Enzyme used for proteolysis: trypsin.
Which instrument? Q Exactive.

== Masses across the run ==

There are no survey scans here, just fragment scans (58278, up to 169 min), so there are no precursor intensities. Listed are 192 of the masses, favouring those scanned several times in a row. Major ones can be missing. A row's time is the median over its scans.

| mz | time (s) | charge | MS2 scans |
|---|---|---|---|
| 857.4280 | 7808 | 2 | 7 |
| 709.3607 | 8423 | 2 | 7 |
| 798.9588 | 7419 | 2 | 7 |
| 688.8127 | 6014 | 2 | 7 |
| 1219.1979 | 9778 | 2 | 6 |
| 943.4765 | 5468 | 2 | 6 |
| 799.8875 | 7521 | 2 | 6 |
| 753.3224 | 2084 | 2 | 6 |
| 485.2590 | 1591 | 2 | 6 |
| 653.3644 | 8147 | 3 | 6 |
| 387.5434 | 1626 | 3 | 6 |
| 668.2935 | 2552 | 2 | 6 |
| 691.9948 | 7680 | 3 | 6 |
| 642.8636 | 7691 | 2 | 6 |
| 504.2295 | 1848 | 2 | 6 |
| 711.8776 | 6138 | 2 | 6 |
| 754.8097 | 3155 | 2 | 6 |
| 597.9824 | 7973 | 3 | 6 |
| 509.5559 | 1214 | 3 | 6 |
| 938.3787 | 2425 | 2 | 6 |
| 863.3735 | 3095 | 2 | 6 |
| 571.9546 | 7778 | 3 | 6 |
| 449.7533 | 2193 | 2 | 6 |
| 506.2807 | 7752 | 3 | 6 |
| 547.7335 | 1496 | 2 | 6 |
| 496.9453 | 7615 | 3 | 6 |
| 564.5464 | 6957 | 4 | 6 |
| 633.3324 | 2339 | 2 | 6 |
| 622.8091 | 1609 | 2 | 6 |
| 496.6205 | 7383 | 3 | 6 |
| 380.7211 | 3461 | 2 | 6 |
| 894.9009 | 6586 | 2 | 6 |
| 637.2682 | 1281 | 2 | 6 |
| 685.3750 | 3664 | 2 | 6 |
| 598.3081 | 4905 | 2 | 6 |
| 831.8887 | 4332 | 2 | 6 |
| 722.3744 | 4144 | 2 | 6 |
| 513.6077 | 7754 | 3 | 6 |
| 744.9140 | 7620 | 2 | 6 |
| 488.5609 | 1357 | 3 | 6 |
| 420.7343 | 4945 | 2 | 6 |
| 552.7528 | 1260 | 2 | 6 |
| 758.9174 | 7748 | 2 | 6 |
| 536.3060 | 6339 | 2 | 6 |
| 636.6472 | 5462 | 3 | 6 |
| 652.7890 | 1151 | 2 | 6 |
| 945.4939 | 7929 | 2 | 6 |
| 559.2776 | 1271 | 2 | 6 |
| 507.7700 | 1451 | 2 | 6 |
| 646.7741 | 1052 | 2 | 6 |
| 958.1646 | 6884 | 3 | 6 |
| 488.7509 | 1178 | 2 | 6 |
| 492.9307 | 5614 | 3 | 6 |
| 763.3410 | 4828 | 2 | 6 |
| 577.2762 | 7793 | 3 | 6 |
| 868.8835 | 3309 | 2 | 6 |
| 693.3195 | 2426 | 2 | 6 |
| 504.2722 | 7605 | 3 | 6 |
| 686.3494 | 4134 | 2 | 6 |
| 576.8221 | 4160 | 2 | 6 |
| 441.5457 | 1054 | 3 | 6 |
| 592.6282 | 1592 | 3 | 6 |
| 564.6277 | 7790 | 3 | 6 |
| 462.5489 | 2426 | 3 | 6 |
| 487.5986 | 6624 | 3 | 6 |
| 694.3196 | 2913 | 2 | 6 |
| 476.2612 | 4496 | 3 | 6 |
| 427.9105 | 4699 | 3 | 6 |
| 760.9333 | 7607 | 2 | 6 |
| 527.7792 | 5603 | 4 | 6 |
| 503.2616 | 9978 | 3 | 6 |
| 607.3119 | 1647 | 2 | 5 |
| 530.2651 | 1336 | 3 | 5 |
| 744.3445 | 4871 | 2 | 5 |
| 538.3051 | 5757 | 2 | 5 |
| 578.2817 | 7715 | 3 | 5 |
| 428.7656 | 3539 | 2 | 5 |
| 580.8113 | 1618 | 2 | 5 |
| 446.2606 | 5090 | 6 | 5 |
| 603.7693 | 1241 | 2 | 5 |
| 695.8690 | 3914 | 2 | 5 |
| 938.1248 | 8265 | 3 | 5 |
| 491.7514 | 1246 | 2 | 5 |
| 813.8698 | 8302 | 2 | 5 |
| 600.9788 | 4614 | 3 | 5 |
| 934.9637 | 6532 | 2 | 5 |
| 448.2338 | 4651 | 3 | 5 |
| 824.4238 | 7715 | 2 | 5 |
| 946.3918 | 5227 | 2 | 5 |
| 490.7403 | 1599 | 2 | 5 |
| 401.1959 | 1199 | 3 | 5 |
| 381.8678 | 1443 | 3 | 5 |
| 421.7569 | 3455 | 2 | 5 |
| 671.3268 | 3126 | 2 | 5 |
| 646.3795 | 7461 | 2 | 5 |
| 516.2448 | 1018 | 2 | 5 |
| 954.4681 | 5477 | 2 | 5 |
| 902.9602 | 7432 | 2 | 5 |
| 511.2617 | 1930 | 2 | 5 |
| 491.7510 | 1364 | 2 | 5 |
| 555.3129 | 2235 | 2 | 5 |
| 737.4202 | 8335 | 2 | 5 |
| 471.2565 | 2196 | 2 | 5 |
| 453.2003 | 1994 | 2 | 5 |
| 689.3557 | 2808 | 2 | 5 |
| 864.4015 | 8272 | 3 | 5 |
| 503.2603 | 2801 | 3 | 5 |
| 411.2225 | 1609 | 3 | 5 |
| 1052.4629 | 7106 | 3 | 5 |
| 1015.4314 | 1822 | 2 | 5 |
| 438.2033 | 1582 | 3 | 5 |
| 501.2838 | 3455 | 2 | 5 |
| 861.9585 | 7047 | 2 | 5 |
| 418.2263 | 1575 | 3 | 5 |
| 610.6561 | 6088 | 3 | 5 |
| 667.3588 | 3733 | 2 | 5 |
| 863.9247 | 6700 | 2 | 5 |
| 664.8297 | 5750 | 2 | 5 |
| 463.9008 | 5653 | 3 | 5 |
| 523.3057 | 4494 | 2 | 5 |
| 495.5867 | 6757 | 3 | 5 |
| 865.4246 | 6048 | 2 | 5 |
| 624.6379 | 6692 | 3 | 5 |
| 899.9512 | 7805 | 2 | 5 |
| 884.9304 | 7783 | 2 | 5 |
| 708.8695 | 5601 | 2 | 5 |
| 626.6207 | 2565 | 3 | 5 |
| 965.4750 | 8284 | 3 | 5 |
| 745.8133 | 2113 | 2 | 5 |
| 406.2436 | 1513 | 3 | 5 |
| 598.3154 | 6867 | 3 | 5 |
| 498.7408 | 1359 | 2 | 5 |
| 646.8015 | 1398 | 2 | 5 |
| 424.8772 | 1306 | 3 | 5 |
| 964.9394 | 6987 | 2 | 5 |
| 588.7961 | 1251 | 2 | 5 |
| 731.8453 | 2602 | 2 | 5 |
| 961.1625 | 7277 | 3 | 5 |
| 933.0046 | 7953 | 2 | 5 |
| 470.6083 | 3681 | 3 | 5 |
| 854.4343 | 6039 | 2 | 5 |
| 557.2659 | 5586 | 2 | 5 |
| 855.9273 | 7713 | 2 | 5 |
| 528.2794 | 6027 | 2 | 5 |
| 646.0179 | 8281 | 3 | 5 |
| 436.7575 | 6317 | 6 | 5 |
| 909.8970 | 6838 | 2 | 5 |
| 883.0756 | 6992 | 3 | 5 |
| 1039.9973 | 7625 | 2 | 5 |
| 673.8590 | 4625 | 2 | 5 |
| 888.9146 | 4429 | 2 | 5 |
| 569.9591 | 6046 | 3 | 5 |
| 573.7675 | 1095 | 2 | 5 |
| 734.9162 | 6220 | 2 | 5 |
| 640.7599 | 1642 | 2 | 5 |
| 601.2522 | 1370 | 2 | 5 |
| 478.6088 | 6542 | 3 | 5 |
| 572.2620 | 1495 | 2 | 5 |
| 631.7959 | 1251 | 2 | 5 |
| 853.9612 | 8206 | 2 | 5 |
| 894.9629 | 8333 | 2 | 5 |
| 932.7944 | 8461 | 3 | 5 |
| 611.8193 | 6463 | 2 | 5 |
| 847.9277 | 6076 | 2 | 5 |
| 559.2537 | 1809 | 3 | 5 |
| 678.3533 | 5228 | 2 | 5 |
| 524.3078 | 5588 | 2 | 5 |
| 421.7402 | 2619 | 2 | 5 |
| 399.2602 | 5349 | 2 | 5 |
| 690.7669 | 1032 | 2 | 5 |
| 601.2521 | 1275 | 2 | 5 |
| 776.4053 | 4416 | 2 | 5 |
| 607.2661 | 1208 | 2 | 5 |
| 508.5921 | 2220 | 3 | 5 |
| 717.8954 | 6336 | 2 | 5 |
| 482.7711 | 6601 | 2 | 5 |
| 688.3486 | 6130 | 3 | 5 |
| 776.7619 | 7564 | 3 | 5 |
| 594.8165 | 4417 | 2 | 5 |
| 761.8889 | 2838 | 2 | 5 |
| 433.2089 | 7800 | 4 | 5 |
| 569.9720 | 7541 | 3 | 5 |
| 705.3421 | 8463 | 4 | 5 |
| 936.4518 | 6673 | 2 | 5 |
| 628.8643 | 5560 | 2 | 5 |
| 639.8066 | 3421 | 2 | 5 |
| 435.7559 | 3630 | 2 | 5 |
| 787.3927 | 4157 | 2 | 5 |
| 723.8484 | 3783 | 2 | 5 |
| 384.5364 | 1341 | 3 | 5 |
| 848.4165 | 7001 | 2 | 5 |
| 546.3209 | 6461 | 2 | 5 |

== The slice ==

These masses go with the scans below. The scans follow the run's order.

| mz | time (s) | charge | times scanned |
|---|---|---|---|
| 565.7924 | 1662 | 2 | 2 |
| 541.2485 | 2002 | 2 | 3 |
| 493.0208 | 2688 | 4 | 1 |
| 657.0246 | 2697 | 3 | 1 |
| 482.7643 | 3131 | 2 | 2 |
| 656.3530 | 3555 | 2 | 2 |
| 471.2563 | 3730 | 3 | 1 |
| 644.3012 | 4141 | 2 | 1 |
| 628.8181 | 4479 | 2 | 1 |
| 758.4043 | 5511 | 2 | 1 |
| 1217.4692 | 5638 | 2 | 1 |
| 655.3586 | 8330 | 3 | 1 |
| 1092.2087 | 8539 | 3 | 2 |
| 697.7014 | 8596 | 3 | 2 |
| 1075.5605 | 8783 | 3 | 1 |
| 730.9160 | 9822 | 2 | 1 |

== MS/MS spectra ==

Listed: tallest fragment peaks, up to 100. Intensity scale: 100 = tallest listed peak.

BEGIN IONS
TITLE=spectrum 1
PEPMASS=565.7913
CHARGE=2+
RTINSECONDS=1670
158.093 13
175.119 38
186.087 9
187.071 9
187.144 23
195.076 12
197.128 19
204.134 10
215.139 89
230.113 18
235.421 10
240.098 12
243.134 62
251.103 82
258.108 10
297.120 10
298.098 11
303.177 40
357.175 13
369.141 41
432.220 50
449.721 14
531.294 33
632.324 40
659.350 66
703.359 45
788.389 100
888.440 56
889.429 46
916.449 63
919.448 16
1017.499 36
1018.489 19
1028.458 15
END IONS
Interpretation: LTQEQVEQR
How sure: confident
Assigned peaks: y1-NH3 = 158.093, y1 = 175.119, a2 = 187.144, b2-H2O = 197.128, b2 = 215.139, internal-TQ = 230.113, internal-QE-H2O = 240.098, internal-QE = 258.108, y2 = 303.177, internal-EQV = 357.175, y3 = 432.220, y7-H2O^2 = 449.721, y4 = 531.294, y5 = 659.350, y6 = 788.389, y7 = 916.449, y8 = 1017.499

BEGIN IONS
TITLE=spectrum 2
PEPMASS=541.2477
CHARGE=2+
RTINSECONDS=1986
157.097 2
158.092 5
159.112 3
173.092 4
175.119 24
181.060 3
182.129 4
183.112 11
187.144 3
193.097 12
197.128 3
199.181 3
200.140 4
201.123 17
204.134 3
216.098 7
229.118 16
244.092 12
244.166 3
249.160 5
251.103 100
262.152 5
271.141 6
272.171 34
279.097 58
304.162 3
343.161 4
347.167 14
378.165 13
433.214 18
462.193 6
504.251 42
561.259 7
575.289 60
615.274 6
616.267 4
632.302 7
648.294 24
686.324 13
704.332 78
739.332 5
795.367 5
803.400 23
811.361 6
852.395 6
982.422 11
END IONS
Interpretation: DYVEAASNGR
How sure: confident
Assigned peaks: y1-NH3 = 158.092, y1 = 175.119, internal-VE-CO = 201.123, internal-VE = 229.118, a2 = 251.103, b2 = 279.097, b3 = 378.165, y4 = 433.214, y5 = 504.251, y6 = 575.289, y7-H2O = 686.324, y7 = 704.332, y8 = 803.400

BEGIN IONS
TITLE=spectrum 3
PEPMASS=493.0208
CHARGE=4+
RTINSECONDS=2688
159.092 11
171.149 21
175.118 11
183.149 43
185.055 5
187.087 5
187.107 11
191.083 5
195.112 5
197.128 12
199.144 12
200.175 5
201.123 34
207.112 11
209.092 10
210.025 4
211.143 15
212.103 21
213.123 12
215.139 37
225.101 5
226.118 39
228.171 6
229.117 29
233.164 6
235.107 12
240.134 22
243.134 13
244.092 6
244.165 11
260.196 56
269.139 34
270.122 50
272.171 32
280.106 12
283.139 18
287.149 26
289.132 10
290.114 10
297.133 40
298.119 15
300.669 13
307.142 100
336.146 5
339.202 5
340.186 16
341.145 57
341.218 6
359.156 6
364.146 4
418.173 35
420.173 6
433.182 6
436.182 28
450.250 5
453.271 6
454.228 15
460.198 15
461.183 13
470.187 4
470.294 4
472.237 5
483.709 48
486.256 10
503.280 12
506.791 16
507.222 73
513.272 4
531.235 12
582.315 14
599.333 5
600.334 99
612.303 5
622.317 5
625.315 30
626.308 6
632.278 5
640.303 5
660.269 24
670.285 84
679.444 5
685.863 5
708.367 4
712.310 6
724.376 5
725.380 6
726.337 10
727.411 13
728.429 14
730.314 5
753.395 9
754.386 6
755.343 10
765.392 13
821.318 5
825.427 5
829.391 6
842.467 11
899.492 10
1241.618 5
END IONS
Interpretation: KVELEKDDLGNKPQDIK
How sure: confident
Assigned peaks: a2 = 200.175, b2-NH3 = 211.143, b2 = 228.171, y2 = 260.196, y5^2 = 300.669, b3-H2O = 339.202, b3-NH3 = 340.186, y8^2 = 450.250, b4-NH3 = 453.271, b4 = 470.294, y4-NH3 = 486.256, y4 = 503.280, y9^2 = 506.791, b5-NH3 = 582.315, b5 = 599.333, y5 = 600.334, y12^2 = 685.863, b13-NH3^2 = 725.380, y6 = 728.429, b7-NH3 = 825.427, b7 = 842.467, y8 = 899.492, b11 = 1241.618

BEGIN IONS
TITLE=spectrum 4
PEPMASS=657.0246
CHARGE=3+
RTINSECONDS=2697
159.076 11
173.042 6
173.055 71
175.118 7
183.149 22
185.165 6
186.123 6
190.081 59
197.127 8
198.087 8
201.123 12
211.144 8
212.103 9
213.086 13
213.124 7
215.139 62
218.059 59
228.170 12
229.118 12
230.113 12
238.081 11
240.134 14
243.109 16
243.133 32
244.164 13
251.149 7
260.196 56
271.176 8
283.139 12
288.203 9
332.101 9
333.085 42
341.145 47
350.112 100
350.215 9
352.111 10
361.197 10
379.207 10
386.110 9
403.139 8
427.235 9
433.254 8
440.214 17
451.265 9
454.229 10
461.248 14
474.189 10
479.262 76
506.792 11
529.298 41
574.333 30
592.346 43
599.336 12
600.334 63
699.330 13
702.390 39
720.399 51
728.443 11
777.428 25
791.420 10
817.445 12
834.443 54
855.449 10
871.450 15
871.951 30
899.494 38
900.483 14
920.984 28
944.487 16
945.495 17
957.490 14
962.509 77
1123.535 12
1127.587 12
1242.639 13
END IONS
Same neutral mass as scan 3, at another charge and at about the same time. The peaks in common include scan 3's b2, b5, y2, y5, y8 and y9^2.
Interpretation: KVELEKDDLGNKPQDIK
How sure: confident
Assigned peaks: b2-NH3 = 211.144, b2 = 228.170, y2 = 260.196, y9^2 = 506.792, b5 = 599.336, y5 = 600.334, y15^2 = 871.450, y15^2+i = 871.951, y8 = 899.494, y16^2 = 920.984, b8 = 957.490, b10 = 1127.587, y11 = 1242.639

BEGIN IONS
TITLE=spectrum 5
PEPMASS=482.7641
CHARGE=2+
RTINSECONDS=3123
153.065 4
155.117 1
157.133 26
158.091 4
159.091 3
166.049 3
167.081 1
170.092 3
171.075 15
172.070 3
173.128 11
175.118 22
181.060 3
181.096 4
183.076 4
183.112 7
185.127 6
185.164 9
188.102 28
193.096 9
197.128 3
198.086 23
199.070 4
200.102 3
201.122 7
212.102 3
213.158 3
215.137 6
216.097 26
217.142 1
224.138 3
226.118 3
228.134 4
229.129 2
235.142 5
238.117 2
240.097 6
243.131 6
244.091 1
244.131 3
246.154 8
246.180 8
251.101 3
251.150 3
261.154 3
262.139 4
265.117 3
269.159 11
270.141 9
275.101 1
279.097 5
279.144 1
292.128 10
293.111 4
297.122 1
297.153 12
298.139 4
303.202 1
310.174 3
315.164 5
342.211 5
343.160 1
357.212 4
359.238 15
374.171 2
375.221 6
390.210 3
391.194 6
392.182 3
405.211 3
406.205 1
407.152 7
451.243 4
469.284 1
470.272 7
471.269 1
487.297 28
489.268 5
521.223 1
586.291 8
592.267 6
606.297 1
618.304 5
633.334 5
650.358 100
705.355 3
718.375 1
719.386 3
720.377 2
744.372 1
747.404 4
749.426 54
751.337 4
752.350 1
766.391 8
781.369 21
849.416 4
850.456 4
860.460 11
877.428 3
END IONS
Interpretation: NTVYQLAR
How sure: confident
Assigned peaks: internal-LA-CO = 157.133, y1-NH3 = 158.091, internal-TV-CO = 173.128, y1 = 175.118, internal-TV-H2O = 183.112, internal-LA = 185.127, a2 = 188.102, b2-H2O = 198.086, b2-NH3 = 199.070, internal-TV = 201.122, b2 = 216.097, y2-NH3 = 229.129, y2 = 246.154, internal-YQ = 292.128, b3-H2O = 297.153, b3-NH3 = 298.139, b3 = 315.164, y3-NH3 = 342.211, y3 = 359.238, y6^2 = 375.221, internal-VYQ = 391.194, internal-YQL = 405.211, y4-H2O = 469.284, y4-NH3 = 470.272, y4 = 487.297, y5-NH3 = 633.334, y5 = 650.358, y6 = 749.426

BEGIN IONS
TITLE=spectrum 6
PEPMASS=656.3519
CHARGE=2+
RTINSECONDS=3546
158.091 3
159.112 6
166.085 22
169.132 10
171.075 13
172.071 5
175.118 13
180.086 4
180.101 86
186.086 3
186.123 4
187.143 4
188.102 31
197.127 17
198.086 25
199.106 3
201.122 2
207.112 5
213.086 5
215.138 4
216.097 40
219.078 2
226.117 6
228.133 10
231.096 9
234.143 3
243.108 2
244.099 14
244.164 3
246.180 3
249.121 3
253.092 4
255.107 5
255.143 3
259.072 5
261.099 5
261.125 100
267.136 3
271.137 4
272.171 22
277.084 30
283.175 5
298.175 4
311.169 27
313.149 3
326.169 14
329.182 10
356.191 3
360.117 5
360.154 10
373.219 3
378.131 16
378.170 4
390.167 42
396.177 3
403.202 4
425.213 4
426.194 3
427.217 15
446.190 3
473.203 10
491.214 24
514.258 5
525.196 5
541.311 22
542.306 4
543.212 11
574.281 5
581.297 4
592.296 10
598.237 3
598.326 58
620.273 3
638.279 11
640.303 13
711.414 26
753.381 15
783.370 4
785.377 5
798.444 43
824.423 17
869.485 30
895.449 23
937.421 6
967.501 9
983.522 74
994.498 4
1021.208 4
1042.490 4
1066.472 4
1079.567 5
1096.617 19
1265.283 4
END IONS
Interpretation: NTINASLGPATPR
How sure: confident
Assigned peaks: y1-NH3 = 158.091, y1 = 175.118, internal-NA = 186.086, internal-TI-CO = 187.143, a2 = 188.102, internal-TI-H2O = 197.127, b2-H2O = 198.086, internal-TP = 199.106, internal-SL = 201.122, internal-TI = 215.138, b2 = 216.097, internal-GPA = 226.117, internal-IN = 228.133, y2-NH3 = 255.143, y2 = 272.171, b3-H2O = 311.169, b3 = 329.182, y3-NH3 = 356.191, y3 = 373.219, b4-H2O = 425.213, b4-NH3 = 426.194, b5 = 514.258, y5 = 541.311, y6-NH3 = 581.297, y6 = 598.326, y7 = 711.414, b8-H2O = 753.381, y8 = 798.444, y9 = 869.485, y10 = 983.522, y11-NH3 = 1079.567, y11 = 1096.617

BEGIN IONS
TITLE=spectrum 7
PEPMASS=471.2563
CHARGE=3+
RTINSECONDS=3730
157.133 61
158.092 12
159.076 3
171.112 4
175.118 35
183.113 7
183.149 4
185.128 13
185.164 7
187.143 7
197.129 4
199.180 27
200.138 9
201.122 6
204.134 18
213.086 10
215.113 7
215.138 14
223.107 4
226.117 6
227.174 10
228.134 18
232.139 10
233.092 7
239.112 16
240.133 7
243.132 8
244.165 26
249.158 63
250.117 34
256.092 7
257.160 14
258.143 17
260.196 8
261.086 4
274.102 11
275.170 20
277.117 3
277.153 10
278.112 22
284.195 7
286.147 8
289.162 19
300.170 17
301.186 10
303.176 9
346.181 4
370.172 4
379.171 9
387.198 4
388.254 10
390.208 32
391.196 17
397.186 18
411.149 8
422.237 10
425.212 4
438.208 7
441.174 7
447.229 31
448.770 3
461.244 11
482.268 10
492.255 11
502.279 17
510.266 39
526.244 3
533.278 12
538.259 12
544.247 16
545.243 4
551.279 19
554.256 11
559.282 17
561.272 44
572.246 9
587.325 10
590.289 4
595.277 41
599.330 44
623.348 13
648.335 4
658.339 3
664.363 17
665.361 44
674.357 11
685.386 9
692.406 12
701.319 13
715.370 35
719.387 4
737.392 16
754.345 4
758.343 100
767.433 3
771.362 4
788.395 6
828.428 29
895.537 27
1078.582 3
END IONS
Interpretation: HTSALLNLNGSAGR isolated at M+1
How sure: confident
Assigned peaks: y1-NH3 = 158.092, y1 = 175.118, y2-NH3 = 215.113, y2 = 232.139, b2 = 239.112, y3-NH3 = 286.147, y3 = 303.176, b4-H2O = 379.171, y4 = 390.208, b4 = 397.186, y5 = 447.229, a5 = 482.268, b5-H2O = 492.255, b5 = 510.266, y6-NH3 = 544.247, y6 = 561.272, b6 = 623.348, y7 = 674.357, b7-H2O = 719.387, b7 = 737.392, y8 = 788.395

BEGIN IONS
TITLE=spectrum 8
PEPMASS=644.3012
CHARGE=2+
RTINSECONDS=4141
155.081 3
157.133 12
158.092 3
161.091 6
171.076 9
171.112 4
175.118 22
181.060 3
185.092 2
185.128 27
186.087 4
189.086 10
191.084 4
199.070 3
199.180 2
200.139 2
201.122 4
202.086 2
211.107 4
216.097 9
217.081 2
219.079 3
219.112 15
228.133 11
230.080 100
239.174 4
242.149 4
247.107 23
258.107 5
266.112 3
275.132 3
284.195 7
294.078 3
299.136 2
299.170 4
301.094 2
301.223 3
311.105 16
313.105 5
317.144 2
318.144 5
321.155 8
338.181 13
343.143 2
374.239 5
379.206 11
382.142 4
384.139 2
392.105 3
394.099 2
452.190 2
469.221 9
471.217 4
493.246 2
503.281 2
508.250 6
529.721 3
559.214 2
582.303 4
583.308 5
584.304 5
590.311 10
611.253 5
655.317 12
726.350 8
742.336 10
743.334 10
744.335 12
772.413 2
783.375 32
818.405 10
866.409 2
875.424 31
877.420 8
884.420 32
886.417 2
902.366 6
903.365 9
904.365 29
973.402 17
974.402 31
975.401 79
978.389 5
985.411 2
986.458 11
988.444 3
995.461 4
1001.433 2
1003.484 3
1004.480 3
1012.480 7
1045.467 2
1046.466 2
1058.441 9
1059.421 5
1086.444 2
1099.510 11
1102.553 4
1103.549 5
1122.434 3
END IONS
Interpretation: STSQTGAFEGFR
How sure: confident
Assigned peaks: y1-NH3 = 158.092, a2 = 161.091, b2-H2O = 171.076, y1 = 175.118, b2 = 189.086, b3-H2O = 258.107, internal-TSQ-H2O = 299.136, internal-TSQ = 317.144, y3 = 379.206, y4 = 508.250, y5 = 655.317, y6 = 726.350, y7 = 783.375, y8-H2O = 866.409, y8 = 884.420, y9-NH3 = 995.461, y9 = 1012.480, y10 = 1099.510

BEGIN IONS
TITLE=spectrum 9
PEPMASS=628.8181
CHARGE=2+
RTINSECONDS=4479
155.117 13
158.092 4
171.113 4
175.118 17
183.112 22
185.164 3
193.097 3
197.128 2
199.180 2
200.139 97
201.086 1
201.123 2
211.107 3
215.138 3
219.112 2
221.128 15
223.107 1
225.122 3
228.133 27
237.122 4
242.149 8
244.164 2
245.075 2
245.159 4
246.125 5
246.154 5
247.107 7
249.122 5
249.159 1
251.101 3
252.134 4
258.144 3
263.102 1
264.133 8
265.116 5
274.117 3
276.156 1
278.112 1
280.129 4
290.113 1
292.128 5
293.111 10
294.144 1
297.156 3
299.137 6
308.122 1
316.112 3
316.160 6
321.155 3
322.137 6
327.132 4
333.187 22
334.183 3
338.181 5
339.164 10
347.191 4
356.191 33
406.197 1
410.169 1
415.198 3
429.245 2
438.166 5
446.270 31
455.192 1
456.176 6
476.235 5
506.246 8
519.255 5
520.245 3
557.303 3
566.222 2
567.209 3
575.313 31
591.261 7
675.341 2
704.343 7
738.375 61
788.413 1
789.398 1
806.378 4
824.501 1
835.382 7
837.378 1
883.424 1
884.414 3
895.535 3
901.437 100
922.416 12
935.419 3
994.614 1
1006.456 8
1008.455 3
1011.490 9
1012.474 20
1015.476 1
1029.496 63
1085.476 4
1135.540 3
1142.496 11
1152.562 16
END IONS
Interpretation: NLQYYEISAR
How sure: confident
Assigned peaks: y1-NH3 = 158.092, y1 = 175.118, internal-IS-H2O = 183.112, a2 = 200.139, internal-IS = 201.123, b2-NH3 = 211.107, b2 = 228.133, internal-LQ = 242.149, y2 = 246.154, internal-QY-CO = 264.133, internal-YE-CO = 265.116, internal-QY = 292.128, internal-YE = 293.111, internal-YY-CO = 299.137, y3-NH3 = 316.160, internal-YY = 327.132, y3 = 333.187, b3-H2O = 338.181, b3-NH3 = 339.164, b3 = 356.191, internal-YEI = 406.197, y4-NH3 = 429.245, internal-YYE-H2O = 438.166, y4 = 446.270, internal-QYY = 455.192, internal-YYE = 456.176, y8-H2O^2 = 506.246, b4 = 519.255, y5-H2O = 557.303, y5 = 575.313, y6 = 738.375, y7-H2O = 883.424, y7-NH3 = 884.414, y7 = 901.437, y8-NH3 = 1012.474, y8 = 1029.496

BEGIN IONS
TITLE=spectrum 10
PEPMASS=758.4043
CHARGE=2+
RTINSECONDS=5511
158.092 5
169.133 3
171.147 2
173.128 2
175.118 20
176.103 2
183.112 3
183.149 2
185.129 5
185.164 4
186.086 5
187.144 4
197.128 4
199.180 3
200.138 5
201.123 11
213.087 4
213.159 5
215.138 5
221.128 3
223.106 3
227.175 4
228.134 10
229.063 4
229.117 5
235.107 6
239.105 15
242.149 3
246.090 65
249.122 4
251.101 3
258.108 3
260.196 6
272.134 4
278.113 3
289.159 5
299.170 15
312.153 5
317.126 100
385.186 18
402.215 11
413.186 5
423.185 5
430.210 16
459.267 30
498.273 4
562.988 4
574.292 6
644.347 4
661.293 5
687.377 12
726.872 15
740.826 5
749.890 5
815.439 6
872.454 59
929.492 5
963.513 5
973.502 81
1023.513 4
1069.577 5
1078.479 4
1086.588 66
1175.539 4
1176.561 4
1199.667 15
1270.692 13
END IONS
Interpretation: MNALLTGQIDAVNR
How sure: confident
Assigned peaks: y1-NH3 = 158.092, y1 = 175.118, internal-AL = 185.129, internal-NA = 186.086, internal-LT-CO = 187.144, internal-LT-H2O = 197.128, internal-LL-CO = 199.180, internal-ID-CO = 201.123, internal-LT = 215.138, internal-LL = 227.175, b2-NH3 = 229.063, internal-ID = 229.117, internal-QI = 242.149, b2 = 246.090, y2-NH3 = 272.134, y2 = 289.159, internal-NAL = 299.170, b3 = 317.126, a4 = 402.215, b4-NH3 = 413.186, b4 = 430.210, y4 = 459.267, y5 = 574.292, b6 = 644.347, y6 = 687.377, prec-NH3^2 = 749.890, y7 = 815.439, y8 = 872.454, y9 = 973.502, y10 = 1086.588, y11 = 1199.667, y12 = 1270.692

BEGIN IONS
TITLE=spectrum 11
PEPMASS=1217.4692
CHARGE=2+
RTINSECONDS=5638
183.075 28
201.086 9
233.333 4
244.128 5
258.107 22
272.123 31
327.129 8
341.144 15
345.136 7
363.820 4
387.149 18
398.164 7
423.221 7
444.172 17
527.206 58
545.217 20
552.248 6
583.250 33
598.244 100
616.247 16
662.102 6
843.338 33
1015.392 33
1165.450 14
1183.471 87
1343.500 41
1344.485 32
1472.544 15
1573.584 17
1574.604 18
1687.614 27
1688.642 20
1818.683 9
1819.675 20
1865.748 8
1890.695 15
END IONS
Interpretation: no confident match

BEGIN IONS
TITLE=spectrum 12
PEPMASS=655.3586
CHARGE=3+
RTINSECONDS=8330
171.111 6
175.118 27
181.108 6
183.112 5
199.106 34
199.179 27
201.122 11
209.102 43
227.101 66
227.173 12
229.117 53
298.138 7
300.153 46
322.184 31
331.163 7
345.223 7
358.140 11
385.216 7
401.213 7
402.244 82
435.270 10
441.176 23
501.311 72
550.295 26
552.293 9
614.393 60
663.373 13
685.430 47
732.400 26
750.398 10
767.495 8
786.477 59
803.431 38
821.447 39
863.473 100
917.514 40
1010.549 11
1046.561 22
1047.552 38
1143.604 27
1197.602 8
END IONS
Interpretation: AHLLDLSAPEMTALVGGLR
How sure: confident
Assigned peaks: internal-GL = 171.111, y1 = 175.118, a2 = 181.108, internal-LS-H2O = 183.112, internal-PE-CO = 199.106, internal-LL-CO = 199.179, internal-LS = 201.122, b2 = 209.102, internal-PE = 227.101, internal-LL = 227.173, internal-LD = 229.117, internal-APE = 298.138, b3 = 322.184, y3 = 345.223, internal-PEM = 358.140, y4-NH3 = 385.216, y4 = 402.244, b4 = 435.270, y5 = 501.311, b5 = 550.295, y6 = 614.393, b6 = 663.373, y7 = 685.430, b7-H2O = 732.400, y8 = 786.477, b8-H2O = 803.431, b8 = 821.447, y9 = 917.514, y10 = 1046.561, y11 = 1143.604

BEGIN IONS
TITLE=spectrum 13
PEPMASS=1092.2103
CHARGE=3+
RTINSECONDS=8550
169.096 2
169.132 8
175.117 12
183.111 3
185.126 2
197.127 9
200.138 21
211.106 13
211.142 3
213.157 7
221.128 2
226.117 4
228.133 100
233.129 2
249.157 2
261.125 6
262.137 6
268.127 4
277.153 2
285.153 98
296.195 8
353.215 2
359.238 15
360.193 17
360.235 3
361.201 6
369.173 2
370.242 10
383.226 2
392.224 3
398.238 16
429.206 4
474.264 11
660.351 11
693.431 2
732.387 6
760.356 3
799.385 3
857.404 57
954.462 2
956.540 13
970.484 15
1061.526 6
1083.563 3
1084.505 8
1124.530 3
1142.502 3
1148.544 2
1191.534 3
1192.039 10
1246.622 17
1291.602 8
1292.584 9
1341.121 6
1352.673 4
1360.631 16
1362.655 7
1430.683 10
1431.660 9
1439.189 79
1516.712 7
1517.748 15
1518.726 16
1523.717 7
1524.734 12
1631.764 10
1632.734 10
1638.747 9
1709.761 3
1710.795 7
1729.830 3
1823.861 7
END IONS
Interpretation: NLGIPVVSIVDTNSNPDGVDYIIPGNDDAIR plus a sodium ion in place of a proton (+21.982 Da), site not determined
How sure: fairly confident
Assigned peaks: internal-PV-CO = 169.132, y1 = 175.117, internal-AI = 185.126, internal-PV = 197.127, a2 = 200.138, b2-NH3 = 211.106, internal-IP = 211.142, internal-IV = 213.157, b2 = 228.133, internal-YI-CO = 249.157, b3-NH3 = 268.127, internal-YI = 277.153, b3 = 285.153, internal-PVV = 296.195, y3 = 359.238, a4 = 370.242, internal-PVVS = 383.226, b4 = 398.238, y8^2 = 429.206, y4 = 474.264, b7 = 693.431, y7 = 760.356, y8 = 857.404, y9 = 970.484, y10 = 1083.563, y20^2 = 1084.505, y22^2 = 1191.534, y22^2+i = 1192.039, y11 = 1246.622, y24^2 = 1291.602, y25^2 = 1341.121, y27-NH3^2 = 1430.683, y27^2 = 1439.189, y14 = 1517.748

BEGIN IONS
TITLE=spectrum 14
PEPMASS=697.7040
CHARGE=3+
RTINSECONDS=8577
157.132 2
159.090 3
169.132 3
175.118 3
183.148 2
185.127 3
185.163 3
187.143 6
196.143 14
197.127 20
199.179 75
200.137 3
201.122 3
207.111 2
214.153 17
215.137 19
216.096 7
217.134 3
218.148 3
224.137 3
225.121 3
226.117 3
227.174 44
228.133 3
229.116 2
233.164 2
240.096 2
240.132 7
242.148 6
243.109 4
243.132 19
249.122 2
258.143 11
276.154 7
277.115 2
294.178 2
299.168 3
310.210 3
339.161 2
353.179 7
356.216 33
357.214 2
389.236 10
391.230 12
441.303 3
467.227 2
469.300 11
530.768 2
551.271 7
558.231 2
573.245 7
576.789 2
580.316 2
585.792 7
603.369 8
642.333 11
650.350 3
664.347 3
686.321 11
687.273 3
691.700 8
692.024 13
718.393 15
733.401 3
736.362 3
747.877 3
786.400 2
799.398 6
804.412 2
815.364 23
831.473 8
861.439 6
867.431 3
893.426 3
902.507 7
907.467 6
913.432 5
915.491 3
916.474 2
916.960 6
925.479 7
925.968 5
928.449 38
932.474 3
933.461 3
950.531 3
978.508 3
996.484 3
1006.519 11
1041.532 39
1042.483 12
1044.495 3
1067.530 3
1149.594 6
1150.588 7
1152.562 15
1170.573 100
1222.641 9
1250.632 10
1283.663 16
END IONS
Interpretation: QIQNLALEEQAIDTILEK with a sodium ion in place of a proton (+21.982 Da) (unlocalised)
How sure: fairly confident
Assigned peaks: a2 = 214.153, b2-H2O = 224.137, b2-NH3 = 225.121, b2 = 242.148, y2-H2O = 258.143, y2 = 276.154, b3-NH3 = 353.179, y3 = 389.236, b4-NH3 = 467.227, y10^2 = 580.316, y5 = 603.369, b6-H2O = 650.350, prec-H2O^3 = 691.700, prec-NH3^3 = 692.024, y6 = 718.393, y13^2 = 747.877, y14^2 = 804.412, y7 = 831.473, y15^2 = 861.439, y8 = 902.507, y16-H2O^2 = 916.474, y16-NH3^2 = 916.960, y16^2 = 925.479, b8 = 932.474, b9-NH3 = 1044.495

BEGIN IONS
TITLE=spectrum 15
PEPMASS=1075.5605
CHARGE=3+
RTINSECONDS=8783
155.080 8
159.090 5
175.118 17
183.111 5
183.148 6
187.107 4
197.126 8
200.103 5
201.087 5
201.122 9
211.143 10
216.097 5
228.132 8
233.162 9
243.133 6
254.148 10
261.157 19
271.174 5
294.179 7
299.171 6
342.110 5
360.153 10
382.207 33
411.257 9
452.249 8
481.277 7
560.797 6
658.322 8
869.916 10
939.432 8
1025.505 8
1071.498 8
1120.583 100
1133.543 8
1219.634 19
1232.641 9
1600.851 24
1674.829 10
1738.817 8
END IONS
Interpretation: FLSQPFDVAQVFTGSPGVQVPLEDTIASFK
How sure: fairly confident
Assigned peaks: internal-PG = 155.080, internal-LS-H2O = 183.111, internal-PL-CO = 183.148, internal-VP = 197.126, internal-AQ = 200.103, internal-LS = 201.122, internal-PL = 211.143, internal-SQ = 216.097, internal-QV = 228.132, a2 = 233.162, internal-LE = 243.133, internal-PGV = 254.148, b2 = 261.157, y2 = 294.179, internal-VAQ = 299.171, internal-PFD = 360.153, y7-H2O^2 = 382.207, y4 = 452.249, internal-PGVQV = 481.277, y10^2 = 560.797, y10 = 1120.583, b10 = 1133.543, y11 = 1219.634, b11 = 1232.641, y15 = 1600.851

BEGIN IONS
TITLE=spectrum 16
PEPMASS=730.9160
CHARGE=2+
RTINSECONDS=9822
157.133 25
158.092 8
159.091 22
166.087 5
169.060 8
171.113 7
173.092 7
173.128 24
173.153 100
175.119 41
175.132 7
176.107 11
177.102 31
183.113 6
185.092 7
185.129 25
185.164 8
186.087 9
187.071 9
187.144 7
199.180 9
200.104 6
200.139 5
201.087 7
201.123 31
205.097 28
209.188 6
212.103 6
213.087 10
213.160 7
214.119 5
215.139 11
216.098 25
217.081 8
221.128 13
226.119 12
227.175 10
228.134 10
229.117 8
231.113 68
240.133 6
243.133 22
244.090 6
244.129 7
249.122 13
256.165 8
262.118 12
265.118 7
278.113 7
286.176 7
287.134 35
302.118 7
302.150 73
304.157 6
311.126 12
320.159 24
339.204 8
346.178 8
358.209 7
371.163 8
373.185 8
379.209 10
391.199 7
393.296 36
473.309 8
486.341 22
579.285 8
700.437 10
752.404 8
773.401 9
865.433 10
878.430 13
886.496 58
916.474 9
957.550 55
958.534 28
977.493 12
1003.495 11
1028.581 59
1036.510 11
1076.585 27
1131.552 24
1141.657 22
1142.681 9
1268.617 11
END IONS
Interpretation: FTALAAGEVDVLVR
How sure: fairly confident
Assigned peaks: y1-NH3 = 158.092, y1 = 175.119, internal-AAG = 200.104, a2 = 221.128, b2-H2O = 231.113, b2 = 249.122, internal-ALA = 256.165, internal-TAL = 286.176, b3-H2O = 302.150, b3 = 320.159, y4 = 486.341, y6 = 700.437, y8 = 886.496, y9 = 957.550, y10 = 1028.581, y11 = 1141.657

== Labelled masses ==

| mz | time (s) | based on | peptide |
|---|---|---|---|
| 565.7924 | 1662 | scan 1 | LTQEQVEQR |
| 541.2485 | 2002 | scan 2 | DYVEAASNGR |
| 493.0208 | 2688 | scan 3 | KVELEKDDLGNKPQDIK |
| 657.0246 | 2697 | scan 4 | KVELEKDDLGNKPQDIK |
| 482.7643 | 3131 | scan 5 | NTVYQLAR |
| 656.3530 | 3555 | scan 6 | NTINASLGPATPR |
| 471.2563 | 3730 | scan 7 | HTSALLNLNGSAGR isolated at M+1 |
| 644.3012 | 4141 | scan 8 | STSQTGAFEGFR |
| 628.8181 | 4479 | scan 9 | NLQYYEISAR |
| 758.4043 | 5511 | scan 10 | MNALLTGQIDAVNR |
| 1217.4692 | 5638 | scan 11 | unknown |
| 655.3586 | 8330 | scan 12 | AHLLDLSAPEMTALVGGLR |
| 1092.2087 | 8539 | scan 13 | NLGIPVVSIVDTNSNPDGVDYIIPGNDDAIR with a sodium ion in place of a proton (+21.982 Da) (unlocalised) |
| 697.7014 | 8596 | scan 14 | QIQNLALEEQAIDTILEK with a sodium ion in place of a proton (+21.982 Da) (unlocalised) |
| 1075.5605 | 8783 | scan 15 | FLSQPFDVAQVFTGSPGVQVPLEDTIASFK |
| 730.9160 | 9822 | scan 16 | FTALAAGEVDVLVR |